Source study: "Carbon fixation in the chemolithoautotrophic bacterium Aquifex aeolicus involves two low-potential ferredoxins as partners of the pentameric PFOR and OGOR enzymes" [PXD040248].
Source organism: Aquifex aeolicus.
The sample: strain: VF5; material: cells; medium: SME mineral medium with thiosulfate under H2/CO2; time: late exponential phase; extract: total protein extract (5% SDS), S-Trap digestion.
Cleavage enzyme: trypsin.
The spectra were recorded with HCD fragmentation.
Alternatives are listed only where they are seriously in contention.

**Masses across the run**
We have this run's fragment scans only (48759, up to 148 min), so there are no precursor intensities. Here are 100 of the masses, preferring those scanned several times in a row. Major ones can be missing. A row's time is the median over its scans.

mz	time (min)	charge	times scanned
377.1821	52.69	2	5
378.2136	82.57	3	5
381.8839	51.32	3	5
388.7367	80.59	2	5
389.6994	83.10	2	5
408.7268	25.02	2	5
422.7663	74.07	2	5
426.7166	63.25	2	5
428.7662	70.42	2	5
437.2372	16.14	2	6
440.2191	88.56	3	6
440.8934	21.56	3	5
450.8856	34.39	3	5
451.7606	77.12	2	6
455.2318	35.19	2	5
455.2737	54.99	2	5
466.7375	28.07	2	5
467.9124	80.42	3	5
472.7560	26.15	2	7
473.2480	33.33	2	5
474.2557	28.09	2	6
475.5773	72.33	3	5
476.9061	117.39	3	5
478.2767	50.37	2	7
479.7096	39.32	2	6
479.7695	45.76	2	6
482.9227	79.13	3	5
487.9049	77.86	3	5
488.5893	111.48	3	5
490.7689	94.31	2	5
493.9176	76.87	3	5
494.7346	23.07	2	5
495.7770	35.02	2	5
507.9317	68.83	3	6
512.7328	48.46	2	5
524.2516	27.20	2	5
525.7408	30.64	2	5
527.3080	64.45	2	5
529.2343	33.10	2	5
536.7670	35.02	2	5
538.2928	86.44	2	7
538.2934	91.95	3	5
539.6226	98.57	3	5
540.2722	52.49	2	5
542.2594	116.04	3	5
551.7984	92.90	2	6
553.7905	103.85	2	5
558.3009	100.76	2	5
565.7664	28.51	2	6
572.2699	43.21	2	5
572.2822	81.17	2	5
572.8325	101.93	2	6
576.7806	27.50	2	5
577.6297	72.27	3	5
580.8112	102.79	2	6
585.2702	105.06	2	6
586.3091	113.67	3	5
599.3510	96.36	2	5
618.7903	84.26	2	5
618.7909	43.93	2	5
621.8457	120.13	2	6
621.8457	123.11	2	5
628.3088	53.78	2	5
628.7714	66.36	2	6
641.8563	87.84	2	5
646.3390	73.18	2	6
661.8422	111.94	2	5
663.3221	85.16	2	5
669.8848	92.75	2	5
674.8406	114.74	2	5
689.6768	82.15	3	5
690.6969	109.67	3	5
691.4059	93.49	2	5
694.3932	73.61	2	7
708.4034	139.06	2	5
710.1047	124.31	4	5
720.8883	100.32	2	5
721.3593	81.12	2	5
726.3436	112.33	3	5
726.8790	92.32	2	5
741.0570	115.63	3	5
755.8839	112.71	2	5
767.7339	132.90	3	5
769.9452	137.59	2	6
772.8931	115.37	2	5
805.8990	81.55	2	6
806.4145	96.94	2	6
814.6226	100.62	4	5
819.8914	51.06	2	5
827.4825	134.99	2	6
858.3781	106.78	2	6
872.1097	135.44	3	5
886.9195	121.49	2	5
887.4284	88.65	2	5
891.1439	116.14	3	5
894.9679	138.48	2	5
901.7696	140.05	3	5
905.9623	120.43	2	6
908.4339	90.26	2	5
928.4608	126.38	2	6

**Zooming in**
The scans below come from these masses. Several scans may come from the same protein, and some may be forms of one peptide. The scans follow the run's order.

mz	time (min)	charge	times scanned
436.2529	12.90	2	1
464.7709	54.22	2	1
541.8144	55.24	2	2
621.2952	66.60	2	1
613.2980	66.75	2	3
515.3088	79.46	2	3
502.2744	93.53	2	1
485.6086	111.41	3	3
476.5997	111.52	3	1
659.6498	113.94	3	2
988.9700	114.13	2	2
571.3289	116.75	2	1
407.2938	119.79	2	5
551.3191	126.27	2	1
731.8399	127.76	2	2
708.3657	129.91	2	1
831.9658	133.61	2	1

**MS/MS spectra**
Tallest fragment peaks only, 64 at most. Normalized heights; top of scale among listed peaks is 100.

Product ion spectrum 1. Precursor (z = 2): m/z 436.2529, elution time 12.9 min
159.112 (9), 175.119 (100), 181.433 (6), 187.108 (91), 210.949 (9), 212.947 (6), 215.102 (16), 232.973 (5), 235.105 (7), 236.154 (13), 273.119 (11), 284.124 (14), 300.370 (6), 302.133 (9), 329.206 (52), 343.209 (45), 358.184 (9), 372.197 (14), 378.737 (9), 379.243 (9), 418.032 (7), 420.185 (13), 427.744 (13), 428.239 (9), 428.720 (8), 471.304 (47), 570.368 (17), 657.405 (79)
Marked peaks: 175.119 = y1, 343.209 = y3, 471.304 = y4, 236.154 = y4²⁺, 570.368 = y5, 657.405 = y6, 329.206 = y6²⁺, 378.737 = y7²⁺, 215.102 = b2, 302.133 = b3, 284.124 = b3-H2O, 187.108 = a2, 427.744 = precursor-NH3²⁺
Proposed peptide: DVSVKPAR (99%)

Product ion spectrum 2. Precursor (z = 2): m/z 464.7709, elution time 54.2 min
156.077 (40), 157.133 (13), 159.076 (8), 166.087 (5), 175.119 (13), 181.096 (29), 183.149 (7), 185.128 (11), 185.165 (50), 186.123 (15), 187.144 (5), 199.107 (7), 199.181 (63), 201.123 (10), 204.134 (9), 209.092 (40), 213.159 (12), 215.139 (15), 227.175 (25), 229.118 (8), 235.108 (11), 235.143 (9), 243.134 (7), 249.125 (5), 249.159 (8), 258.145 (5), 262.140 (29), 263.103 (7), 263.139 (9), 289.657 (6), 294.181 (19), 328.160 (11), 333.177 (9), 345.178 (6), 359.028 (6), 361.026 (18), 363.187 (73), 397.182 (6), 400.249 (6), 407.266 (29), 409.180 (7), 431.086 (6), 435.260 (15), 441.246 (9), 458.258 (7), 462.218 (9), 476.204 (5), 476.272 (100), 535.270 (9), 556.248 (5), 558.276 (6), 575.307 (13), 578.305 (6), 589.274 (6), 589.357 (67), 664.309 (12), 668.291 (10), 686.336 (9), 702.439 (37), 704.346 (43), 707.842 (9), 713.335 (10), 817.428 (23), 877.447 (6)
Marked peaks: 262.140 = y2, 363.187 = y3, 476.272 = y4, 589.357 = y5, 702.439 = y6, 400.249 = y7²⁺, 345.178 = y3-H2O, 458.258 = y4-H2O, 209.092 = b2-H2O, 435.260 = b4-H2O, 199.107 = a2
Proposed peptide: EPIIITDK (99%)
Probably mixed in: ILEIEEGK/2 at m/z 465.76, with 204.134 = y2, 227.175 = b2, 333.177 = y3, 462.218 = y4, 575.307 = y5, 704.346 = y6, 817.428 = y7

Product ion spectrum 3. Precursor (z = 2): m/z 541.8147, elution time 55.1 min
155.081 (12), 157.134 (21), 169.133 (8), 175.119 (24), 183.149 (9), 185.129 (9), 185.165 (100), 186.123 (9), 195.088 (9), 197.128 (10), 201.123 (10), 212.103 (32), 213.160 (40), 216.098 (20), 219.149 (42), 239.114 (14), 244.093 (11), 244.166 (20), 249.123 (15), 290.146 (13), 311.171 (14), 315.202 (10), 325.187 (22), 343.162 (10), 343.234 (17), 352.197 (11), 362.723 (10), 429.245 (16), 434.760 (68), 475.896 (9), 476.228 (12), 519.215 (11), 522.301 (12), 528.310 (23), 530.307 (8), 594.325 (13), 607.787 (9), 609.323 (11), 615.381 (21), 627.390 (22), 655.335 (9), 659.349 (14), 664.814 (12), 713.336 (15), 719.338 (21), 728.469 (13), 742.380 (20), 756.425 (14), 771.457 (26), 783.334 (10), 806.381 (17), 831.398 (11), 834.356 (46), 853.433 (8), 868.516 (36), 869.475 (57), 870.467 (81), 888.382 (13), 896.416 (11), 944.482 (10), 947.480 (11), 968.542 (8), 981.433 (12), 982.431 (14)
Marked peaks: 244.166 = y2, 315.202 = y3, 429.245 = y4, 528.310 = y5, 756.425 = y7, 870.467 = y8, 213.160 = b2, 853.433 = y8-NH3, 185.165 = a2, 343.162 = internal NEV
Proposed peptide: VLNEVVNAPK (99%)

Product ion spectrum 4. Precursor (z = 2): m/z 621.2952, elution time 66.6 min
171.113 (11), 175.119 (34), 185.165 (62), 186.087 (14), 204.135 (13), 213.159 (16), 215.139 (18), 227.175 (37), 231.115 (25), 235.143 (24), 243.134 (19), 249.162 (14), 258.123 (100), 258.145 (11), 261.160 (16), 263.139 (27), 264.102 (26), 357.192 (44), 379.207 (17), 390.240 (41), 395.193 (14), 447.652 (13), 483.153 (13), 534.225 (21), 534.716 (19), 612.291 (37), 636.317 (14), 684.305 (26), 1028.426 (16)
Marked peaks: 204.135 = y2, 684.305 = y6, 612.291 = precursor-H2O²⁺
Proposed peptide: QQTTVAM[+15.9949]DFGK (60%); or something unlisted (40%)

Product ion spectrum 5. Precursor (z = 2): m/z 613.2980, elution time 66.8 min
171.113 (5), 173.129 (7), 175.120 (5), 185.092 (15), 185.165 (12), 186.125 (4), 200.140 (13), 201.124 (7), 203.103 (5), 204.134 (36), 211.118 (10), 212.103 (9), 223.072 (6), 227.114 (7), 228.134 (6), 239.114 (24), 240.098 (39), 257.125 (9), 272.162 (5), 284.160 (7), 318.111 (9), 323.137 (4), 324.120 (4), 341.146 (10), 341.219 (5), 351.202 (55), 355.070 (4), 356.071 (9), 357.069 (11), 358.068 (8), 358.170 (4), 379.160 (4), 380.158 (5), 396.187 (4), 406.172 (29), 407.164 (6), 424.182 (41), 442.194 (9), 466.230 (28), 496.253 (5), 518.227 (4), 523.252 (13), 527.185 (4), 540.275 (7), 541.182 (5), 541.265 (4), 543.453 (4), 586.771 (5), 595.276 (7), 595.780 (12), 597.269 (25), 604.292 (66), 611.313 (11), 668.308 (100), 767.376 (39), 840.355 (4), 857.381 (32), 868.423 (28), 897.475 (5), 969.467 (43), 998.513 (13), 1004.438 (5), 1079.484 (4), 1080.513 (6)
Marked peaks: 204.134 = y2, 351.202 = y3, 466.230 = y4, 597.269 = y5, 668.308 = y6, 767.376 = y7, 868.423 = y8, 969.467 = y9, 257.125 = b2, 358.170 = b3, 1079.484 = b10, 186.125 = y2-H2O, 239.114 = b2-H2O, 240.098 = b2-NH3, 341.146 = b3-NH3, 442.194 = b4-NH3, 540.275 = b5-H2O, 541.265 = b5-NH3, 611.313 = b6-H2O, 857.381 = b8-H2O, 604.292 = precursor-H2O²⁺, 171.113 = internal VA, 173.129 = internal TV-CO, 185.092 = internal TT-H2O, 201.124 = internal TV, 203.103 = internal TT, 272.162 = internal TVA, 318.111 = internal AMD
Proposed peptide: QQTTVAMDFGK (99%)

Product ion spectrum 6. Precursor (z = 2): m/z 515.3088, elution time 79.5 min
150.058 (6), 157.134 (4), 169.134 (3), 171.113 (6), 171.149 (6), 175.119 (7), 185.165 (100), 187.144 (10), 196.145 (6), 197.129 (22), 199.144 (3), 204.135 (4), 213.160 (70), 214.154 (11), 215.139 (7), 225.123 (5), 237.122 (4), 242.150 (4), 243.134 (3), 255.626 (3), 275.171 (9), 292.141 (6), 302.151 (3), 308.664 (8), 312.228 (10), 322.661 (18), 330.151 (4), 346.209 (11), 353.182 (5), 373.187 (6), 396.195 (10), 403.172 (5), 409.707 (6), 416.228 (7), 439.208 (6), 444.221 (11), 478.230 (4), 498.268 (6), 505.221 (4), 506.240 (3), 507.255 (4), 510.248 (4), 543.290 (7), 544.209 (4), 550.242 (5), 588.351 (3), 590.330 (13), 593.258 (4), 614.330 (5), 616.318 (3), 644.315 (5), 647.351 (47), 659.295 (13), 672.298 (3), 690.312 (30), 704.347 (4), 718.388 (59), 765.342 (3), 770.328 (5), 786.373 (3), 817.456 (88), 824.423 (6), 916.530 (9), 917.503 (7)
Marked peaks: 204.135 = y2, 275.171 = y3, 346.209 = y4, 590.330 = y6, 647.351 = y7, 718.388 = y8, 817.456 = y9, 916.530 = y10, 213.160 = b2, 312.228 = b3, 185.165 = a2, 171.113 = internal VA, 171.149 = internal VV-CO, 199.144 = internal VV, 302.151 = internal GPF, 373.187 = internal AGPF, 444.221 = internal PFAAG
Proposed peptide: IVVAGPFAAGK (99%)

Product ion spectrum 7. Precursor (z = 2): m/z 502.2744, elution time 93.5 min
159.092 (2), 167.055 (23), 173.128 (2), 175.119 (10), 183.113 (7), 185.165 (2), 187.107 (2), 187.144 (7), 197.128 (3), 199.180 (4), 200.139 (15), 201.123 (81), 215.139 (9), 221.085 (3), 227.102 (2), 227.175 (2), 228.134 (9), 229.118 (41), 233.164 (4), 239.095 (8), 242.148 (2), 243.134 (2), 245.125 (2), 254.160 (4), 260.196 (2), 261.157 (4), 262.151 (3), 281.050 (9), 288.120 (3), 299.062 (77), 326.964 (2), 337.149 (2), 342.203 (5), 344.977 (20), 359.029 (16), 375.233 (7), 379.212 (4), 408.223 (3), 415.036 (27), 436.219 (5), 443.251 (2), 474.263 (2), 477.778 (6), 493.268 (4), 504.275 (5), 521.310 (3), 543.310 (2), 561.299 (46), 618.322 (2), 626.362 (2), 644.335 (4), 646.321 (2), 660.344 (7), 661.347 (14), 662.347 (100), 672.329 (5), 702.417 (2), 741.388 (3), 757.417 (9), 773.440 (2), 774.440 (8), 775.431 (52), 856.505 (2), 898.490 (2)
Marked peaks: 175.119 = y1, 262.151 = y2, 375.233 = y3, 504.275 = y4, 561.299 = y5, 662.347 = y6, 775.431 = y7, 229.118 = b2, 342.203 = b3, 443.251 = b4, 245.125 = y2-NH3, 644.335 = y6-H2O, 757.417 = y7-H2O, 379.212 = y7-H2O²⁺, 201.123 = a2, 493.268 = precursor-H2O²⁺, 187.144 = internal LT-CO, 197.128 = internal LT-H2O, 199.180 = internal LL-CO, 215.139 = internal LT, 227.175 = internal LL, 243.134 = internal EL, 288.120 = internal TGE
Proposed peptide: DLLTGELSR (99%)

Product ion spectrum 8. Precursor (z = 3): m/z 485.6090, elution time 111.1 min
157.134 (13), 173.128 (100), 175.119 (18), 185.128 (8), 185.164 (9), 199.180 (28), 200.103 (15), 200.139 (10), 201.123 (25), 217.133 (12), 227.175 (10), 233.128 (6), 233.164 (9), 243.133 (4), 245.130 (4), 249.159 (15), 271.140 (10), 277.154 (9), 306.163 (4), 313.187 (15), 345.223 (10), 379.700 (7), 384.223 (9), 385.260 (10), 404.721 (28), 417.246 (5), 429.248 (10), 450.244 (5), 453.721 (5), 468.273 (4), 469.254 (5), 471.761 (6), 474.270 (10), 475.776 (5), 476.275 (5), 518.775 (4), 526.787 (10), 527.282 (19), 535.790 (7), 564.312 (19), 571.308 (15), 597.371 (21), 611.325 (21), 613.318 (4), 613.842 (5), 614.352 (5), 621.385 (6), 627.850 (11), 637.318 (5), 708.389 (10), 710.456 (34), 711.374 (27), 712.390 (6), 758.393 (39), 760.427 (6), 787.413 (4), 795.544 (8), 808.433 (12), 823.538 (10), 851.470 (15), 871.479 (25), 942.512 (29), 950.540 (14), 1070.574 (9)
Marked peaks: no assignments
Proposed peptide: no confident match

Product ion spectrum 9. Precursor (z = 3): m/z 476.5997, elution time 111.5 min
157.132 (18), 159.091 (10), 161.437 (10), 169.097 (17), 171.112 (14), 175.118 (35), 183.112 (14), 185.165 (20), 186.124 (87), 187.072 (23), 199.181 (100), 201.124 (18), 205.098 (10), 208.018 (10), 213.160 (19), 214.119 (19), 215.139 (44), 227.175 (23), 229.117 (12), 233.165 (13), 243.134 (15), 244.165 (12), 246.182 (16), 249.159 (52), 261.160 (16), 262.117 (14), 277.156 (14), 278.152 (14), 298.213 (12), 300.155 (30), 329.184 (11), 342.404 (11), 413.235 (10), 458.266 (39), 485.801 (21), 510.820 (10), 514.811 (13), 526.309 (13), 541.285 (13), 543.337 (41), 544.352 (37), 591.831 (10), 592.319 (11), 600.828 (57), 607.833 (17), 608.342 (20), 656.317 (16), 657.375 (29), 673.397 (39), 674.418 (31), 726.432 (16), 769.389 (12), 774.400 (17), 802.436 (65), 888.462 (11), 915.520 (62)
Marked peaks: 175.118 = y1, 544.352 = y5, 673.397 = y6, 802.436 = y7, 915.520 = y8, 458.266 = y8²⁺, 514.811 = y9²⁺, 607.833 = y11²⁺, 657.375 = y12²⁺, 214.119 = b2, 608.342 = b6-H2O, 186.124 = a2, 298.213 = internal AIL, 300.155 = internal DAI, 413.235 = internal DAIL
Proposed peptide: NVDAILEEAGLKR (99%)

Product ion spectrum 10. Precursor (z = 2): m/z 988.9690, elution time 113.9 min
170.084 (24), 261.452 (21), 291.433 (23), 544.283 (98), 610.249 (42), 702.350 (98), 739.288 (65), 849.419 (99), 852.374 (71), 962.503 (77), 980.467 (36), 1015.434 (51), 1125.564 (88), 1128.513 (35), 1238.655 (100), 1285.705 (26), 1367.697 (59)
Marked peaks: 544.283 = y5, 702.350 = y7, 849.419 = y8, 962.503 = y9, 1125.564 = y10, 1238.655 = y11, 1367.697 = y12, 610.249 = b5, 739.288 = b6, 852.374 = b7, 1015.434 = b8, 1128.513 = b9
Proposed peptide: IDDEHELYLFGTPGQSR (90%)

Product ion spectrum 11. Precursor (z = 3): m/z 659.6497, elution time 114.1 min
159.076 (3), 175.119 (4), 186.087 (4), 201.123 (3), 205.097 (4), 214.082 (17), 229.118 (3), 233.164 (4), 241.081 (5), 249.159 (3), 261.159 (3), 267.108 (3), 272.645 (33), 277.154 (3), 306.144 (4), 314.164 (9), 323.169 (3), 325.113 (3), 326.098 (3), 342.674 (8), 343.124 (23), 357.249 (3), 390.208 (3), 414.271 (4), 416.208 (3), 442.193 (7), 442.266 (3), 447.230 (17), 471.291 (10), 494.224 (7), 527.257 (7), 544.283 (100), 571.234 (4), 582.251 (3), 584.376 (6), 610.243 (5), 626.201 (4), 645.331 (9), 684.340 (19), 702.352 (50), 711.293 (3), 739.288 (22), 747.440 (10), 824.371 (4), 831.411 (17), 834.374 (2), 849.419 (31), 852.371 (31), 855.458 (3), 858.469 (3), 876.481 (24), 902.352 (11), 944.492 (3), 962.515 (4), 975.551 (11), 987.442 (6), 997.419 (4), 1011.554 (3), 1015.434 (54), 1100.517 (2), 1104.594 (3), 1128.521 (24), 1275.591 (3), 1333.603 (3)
Same neutral mass as scan 10, at another charge and at about the same time. Recurring here: scan 10's b5, b6, b7, b8, b9, y5, y7 and y8.
Marked peaks: 175.119 = y1, 390.208 = y3, 447.230 = y4, 544.283 = y5, 272.645 = y5²⁺, 645.331 = y6, 323.169 = y6²⁺, 702.352 = y7, 849.419 = y8, 229.118 = b2, 610.243 = b5, 739.288 = b6, 852.371 = b7, 1015.434 = b8, 1128.521 = b9, 1275.591 = b10, 527.257 = y5-NH3, 314.164 = y6-H2O²⁺, 342.674 = y7-H2O²⁺, 831.411 = y8-H2O, 416.208 = y8-H2O²⁺, 944.492 = y9-H2O, 997.419 = b8-H2O, 201.123 = a2, 582.251 = a5, 711.293 = a6, 987.442 = a8, 1100.517 = a9, 159.076 = internal GT, 186.087 = internal GQ, 205.097 = internal FG, 233.164 = internal LF-CO, 249.159 = internal LY-CO, 261.159 = internal LF, 267.108 = internal EH, 277.154 = internal LY, 306.144 = internal FGT
Proposed peptide: IDDEHELYLFGTPGQSR (99%)

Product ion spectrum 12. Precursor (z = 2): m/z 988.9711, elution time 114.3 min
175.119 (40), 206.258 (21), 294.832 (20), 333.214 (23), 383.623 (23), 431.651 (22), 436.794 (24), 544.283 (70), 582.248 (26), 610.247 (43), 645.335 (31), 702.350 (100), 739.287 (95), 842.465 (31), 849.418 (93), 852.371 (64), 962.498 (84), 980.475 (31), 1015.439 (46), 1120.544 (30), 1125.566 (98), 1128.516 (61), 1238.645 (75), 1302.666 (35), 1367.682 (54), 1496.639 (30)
Same neutral mass as scan 11, at another charge and at about the same time. Recurring here: scan 11's b7, b8, b9, y1, y5, y6, y7 and y8.
Marked peaks: 175.119 = y1, 544.283 = y5, 645.335 = y6, 702.350 = y7, 849.418 = y8, 962.498 = y9, 1125.566 = y10, 1238.645 = y11, 1367.682 = y12, 610.247 = b5, 739.287 = b6, 852.371 = b7, 1015.439 = b8, 1128.516 = b9, 582.248 = a5
Proposed peptide: IDDEHELYLFGTPGQSR (99%)

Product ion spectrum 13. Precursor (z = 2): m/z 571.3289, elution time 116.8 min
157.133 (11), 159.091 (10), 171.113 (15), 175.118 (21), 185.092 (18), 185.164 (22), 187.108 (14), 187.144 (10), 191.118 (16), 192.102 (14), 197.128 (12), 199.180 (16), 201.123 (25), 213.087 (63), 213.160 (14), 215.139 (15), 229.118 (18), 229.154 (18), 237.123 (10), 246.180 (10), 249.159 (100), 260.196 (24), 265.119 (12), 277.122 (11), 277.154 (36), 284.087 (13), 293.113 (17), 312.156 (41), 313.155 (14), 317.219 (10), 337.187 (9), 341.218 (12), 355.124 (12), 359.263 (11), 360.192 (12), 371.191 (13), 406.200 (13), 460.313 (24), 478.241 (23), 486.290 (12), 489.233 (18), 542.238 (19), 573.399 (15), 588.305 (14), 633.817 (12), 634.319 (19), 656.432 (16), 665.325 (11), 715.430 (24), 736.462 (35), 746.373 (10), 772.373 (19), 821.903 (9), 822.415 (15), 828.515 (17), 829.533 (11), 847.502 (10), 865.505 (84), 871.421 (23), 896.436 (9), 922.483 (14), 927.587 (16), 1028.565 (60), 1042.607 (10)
Marked peaks: 260.196 = y2, 359.263 = y3, 460.313 = y4, 573.399 = y5, 736.462 = y6, 865.505 = y7, 1028.565 = y8, 277.154 = b2, 406.200 = b3, 847.502 = y7-H2O, 249.159 = a2
Proposed peptide: IYEYLTVLK (99%)

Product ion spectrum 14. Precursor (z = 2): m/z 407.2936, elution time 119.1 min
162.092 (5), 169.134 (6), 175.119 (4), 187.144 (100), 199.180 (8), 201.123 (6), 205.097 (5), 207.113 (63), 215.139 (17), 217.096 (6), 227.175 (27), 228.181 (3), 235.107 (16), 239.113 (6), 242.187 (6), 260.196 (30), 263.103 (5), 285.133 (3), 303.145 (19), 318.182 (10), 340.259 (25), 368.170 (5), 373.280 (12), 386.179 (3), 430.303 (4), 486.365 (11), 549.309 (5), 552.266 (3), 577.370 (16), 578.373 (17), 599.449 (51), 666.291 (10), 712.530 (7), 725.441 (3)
Marked peaks: 260.196 = y2, 373.280 = y3, 486.365 = y4, 599.449 = y5, 712.530 = y6, 215.139 = b2, 242.187 = y2-H2O, 187.144 = a2, 199.180 = internal LL-CO, 227.175 = internal LL, 340.259 = internal LLL, 228.181 = internal LL+i
Proposed peptide: TLLLLLK (99%)

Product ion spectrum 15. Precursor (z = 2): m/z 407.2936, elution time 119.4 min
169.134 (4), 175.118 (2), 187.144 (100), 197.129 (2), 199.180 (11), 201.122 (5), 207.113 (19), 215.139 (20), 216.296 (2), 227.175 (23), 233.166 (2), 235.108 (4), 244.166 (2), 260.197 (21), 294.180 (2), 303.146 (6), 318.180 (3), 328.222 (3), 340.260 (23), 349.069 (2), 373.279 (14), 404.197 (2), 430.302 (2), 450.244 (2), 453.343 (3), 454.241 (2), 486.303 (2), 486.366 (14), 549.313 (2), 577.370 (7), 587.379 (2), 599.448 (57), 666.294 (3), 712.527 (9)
Same precursor as scan 14 and at about the same time. Recurring here: that scan's b2, y2, y3, y4, y5 and y6.
Marked peaks: 260.197 = y2, 373.279 = y3, 486.366 = y4, 599.448 = y5, 712.527 = y6, 215.139 = b2, 328.222 = b3, 197.129 = b2-H2O, 187.144 = a2, 199.180 = internal LL-CO, 227.175 = internal LL, 340.260 = internal LLL, 453.343 = internal LLLL
Proposed peptide: TLLLLLK (99%)

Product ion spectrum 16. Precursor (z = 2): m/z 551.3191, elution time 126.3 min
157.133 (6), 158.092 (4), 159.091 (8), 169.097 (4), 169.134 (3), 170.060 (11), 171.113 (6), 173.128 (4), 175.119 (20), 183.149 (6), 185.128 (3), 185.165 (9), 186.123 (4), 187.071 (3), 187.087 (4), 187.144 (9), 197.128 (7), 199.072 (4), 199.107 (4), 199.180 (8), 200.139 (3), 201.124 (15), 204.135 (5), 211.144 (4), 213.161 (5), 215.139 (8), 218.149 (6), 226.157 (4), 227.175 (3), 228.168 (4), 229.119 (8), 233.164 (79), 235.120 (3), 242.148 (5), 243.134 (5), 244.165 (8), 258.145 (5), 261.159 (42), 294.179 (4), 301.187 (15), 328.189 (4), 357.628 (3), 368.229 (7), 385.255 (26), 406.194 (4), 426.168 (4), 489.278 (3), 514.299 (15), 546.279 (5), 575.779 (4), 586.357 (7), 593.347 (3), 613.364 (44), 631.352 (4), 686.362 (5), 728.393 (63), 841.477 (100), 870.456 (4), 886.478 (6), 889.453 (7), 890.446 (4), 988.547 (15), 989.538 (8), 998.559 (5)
Marked peaks: 175.119 = y1, 385.255 = y3, 514.299 = y4, 613.364 = y5, 728.393 = y6, 841.477 = y7, 988.547 = y8, 261.159 = b2, 489.278 = b4, 158.092 = y1-NH3, 368.229 = y3-NH3, 233.164 = a2, 183.149 = internal PL-CO, 201.124 = internal LD-CO, 211.144 = internal PL, 229.119 = internal LD, 328.189 = internal LDV
Proposed peptide: LFLDVEPLR (99%)

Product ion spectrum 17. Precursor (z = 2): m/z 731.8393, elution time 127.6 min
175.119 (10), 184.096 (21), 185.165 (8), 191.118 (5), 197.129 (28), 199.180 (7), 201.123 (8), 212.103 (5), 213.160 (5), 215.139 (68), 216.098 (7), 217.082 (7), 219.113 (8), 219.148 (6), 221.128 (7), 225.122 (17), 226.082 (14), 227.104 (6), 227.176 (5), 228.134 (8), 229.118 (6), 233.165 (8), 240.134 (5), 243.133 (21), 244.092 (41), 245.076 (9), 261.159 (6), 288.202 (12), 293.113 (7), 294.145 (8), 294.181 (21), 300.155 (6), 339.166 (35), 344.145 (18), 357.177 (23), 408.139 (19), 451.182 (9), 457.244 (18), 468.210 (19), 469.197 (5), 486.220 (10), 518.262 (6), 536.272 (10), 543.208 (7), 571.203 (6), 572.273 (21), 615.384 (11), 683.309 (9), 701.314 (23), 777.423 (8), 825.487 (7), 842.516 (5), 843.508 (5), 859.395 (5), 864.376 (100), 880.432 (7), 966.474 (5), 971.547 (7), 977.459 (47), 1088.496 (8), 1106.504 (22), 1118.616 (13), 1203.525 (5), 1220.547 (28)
Marked peaks: 294.181 = y2, 457.244 = y3, 572.273 = y4, 701.314 = y5, 864.376 = y6, 977.459 = y7, 1106.504 = y8, 1220.547 = y9, 243.133 = b2, 357.177 = b3, 486.220 = b4, 683.309 = y5-H2O, 1088.496 = y8-H2O, 1203.525 = y9-NH3, 225.122 = b2-H2O, 339.166 = b3-H2O, 468.210 = b4-H2O, 469.197 = b4-NH3, 215.139 = a2, 216.098 = internal NE-CO, 217.082 = internal ED-CO, 226.082 = internal NE-H2O, 228.134 = internal LN, 244.092 = internal NE, 245.076 = internal ED, 293.113 = internal YE, 408.139 = internal YED, 571.203 = internal YEDY
Proposed peptide: ELNEIYEDYFK (99%)

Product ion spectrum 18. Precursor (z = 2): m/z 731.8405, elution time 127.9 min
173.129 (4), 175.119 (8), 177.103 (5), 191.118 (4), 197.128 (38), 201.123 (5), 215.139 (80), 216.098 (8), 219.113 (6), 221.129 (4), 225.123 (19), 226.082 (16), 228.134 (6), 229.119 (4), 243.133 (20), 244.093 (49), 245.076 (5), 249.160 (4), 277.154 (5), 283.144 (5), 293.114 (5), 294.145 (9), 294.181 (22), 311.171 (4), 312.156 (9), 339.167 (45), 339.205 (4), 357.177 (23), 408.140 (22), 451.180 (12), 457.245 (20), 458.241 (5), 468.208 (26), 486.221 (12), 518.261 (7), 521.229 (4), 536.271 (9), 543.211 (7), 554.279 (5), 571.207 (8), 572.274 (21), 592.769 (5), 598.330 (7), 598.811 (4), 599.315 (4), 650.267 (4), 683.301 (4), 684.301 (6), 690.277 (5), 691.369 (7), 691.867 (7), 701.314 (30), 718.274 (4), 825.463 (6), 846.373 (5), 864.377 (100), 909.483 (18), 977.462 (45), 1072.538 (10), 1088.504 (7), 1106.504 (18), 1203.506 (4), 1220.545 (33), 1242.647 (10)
The same precursor as scan 17 and at about the same time. Recurring here: that scan's y2, y3, y4, y5, y6, y7, y8 and y9.
Marked peaks: 294.181 = y2, 457.245 = y3, 572.274 = y4, 701.314 = y5, 864.377 = y6, 977.462 = y7, 1106.504 = y8, 1220.545 = y9, 243.133 = b2, 357.177 = b3, 486.221 = b4, 277.154 = y2-NH3, 683.301 = y5-H2O, 846.373 = y6-H2O, 1088.504 = y8-H2O, 225.123 = b2-H2O, 339.167 = b3-H2O, 468.208 = b4-H2O, 215.139 = a2, 216.098 = internal NE-CO, 226.082 = internal NE-H2O, 228.134 = internal LN, 244.093 = internal NE, 245.076 = internal ED, 293.114 = internal YE, 408.140 = internal YED, 571.207 = internal YEDY
Proposed peptide: ELNEIYEDYFK (99%)

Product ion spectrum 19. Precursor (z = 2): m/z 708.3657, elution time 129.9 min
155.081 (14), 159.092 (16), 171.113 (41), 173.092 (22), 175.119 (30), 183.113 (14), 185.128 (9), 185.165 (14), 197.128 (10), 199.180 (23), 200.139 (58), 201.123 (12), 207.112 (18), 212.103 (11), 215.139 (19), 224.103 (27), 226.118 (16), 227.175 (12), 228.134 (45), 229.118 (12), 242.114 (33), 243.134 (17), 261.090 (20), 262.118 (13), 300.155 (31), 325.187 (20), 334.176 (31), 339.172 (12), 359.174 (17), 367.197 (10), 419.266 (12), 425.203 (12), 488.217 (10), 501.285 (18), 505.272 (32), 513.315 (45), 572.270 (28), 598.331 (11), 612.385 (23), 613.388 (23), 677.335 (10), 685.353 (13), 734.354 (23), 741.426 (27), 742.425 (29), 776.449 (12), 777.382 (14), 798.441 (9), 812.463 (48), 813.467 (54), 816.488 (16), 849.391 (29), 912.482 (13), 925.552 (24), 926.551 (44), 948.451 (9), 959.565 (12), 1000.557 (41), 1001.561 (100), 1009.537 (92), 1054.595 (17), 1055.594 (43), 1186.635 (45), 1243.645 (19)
Marked peaks: 425.203 = y3, 572.270 = y4, 685.353 = y5, 798.441 = y6, 912.482 = y7, 1009.537 = y8, 505.272 = y8²⁺, 1243.645 = y10, 173.092 = b2, 155.081 = b2-H2O, 242.114 = b3-H2O
Proposed peptide: ATSFPNLIFYDK (99%)
Probably mixed in: NLMELAEVPQLR/2 at m/z 706.88, with 175.119 = y1, 228.134 = b2, 359.174 = b3, 488.217 = b4, 513.315 = y4, 612.385 = y5, 741.426 = y6, 812.463 = y7, 925.552 = y8, 1054.595 = y9

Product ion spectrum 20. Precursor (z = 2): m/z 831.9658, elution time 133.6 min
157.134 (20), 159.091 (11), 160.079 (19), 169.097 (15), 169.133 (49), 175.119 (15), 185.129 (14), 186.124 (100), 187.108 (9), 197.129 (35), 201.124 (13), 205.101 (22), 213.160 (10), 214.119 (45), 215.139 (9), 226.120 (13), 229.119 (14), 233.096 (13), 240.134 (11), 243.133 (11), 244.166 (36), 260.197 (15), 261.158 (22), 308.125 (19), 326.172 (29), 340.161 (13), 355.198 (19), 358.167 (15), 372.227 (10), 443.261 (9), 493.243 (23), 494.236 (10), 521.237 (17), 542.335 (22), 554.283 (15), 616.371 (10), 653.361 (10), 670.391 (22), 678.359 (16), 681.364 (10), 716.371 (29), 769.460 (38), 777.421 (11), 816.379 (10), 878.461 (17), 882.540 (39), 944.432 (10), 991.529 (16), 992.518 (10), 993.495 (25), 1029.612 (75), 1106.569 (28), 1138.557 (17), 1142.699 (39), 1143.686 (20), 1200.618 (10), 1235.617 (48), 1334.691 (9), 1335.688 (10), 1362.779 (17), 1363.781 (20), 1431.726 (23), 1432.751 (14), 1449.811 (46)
Marked peaks: 244.166 = y2, 372.227 = y3, 542.335 = y5, 670.391 = y6, 769.460 = y7, 882.540 = y8, 1029.612 = y9, 1142.699 = y10, 1362.779 = y12, 1449.811 = y13, 214.119 = b2, 521.237 = b5, 355.198 = y3-NH3, 653.361 = y6-NH3, 340.161 = b4-H2O, 186.124 = a2, 493.243 = a5, 169.097 = internal VS-H2O, 187.108 = internal VS, 213.160 = internal IV, 226.120 = internal QP, 308.125 = internal SGY, 1363.781 = y12+i
Proposed peptide: NVSGYIFIVQGLQPK (99%)
Probably mixed in: MTPVELDFDQVEKI/2 at m/z 832.42, with 233.096 = b2, 260.197 = y2, 616.371 = y5, 878.461 = y7, 993.495 = y8, 1106.569 = y9, 1235.617 = y10, 1334.691 = y11

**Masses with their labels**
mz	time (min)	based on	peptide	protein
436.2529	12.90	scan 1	DVSVKPAR	aq_364
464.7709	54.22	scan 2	EPIIITDK	CBS domain-containing protein (O66456)
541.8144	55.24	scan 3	VLNEVVNAPK	CBS domain-containing protein (O66456)
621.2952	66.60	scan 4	QQTTVAM[+15.9949]DFGK (uncertain)	GTP-binding protein (O67698), if the peptide is right
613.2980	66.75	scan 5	QQTTVAMDFGK	GTP-binding protein (O67698)
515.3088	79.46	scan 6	IVVAGPFAAGK	GTP-binding protein (O67698)
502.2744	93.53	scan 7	DLLTGELSR	CBS domain-containing protein (O66456)
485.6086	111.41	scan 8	not assigned	-
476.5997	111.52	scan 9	NVDAILEEAGLKR	aq_364
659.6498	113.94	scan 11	IDDEHELYLFGTPGQSR	GTP-binding protein (O67698)
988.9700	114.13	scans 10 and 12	IDDEHELYLFGTPGQSR	GTP-binding protein (O67698)
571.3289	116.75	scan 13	IYEYLTVLK	CBS domain-containing protein (O66456)
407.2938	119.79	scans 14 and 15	TLLLLLK	GTP-binding protein (O67698)
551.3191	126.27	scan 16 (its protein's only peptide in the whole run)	LFLDVEPLR	murG (rests on one peptide)
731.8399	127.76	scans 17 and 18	ELNEIYEDYFK	aq_364
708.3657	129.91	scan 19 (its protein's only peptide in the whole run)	ATSFPNLIFYDK	Thioredoxin-like fold domain-containing protein (O67360) (rests on one peptide)
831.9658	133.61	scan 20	NVSGYIFIVQGLQPK	CBS domain-containing protein (O66456)

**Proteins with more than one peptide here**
- Scans 1, 9, 17 and 18: 3 peptides of RutC family protein aq_364 (aq_364, O66689). These scans cover residues 55-67 and 85-103 of its 125 residues.
- Scans 2, 3, 7, 13 and 20: 5 peptides of CBS domain-containing protein (aq_040, O66456). These scans cover residues 15-23, 43-51, 78-85, 239-253 and 279-288 of its 406 residues.
- Scans 5, 6, 10, 11, 12, 14 and 15: 4 peptides of GTP-binding protein (aq_1844, O67698). These scans cover residues 13-23, 52-62, 65-81 and 172-178 of its 186 residues. Scan 4 may belong here too.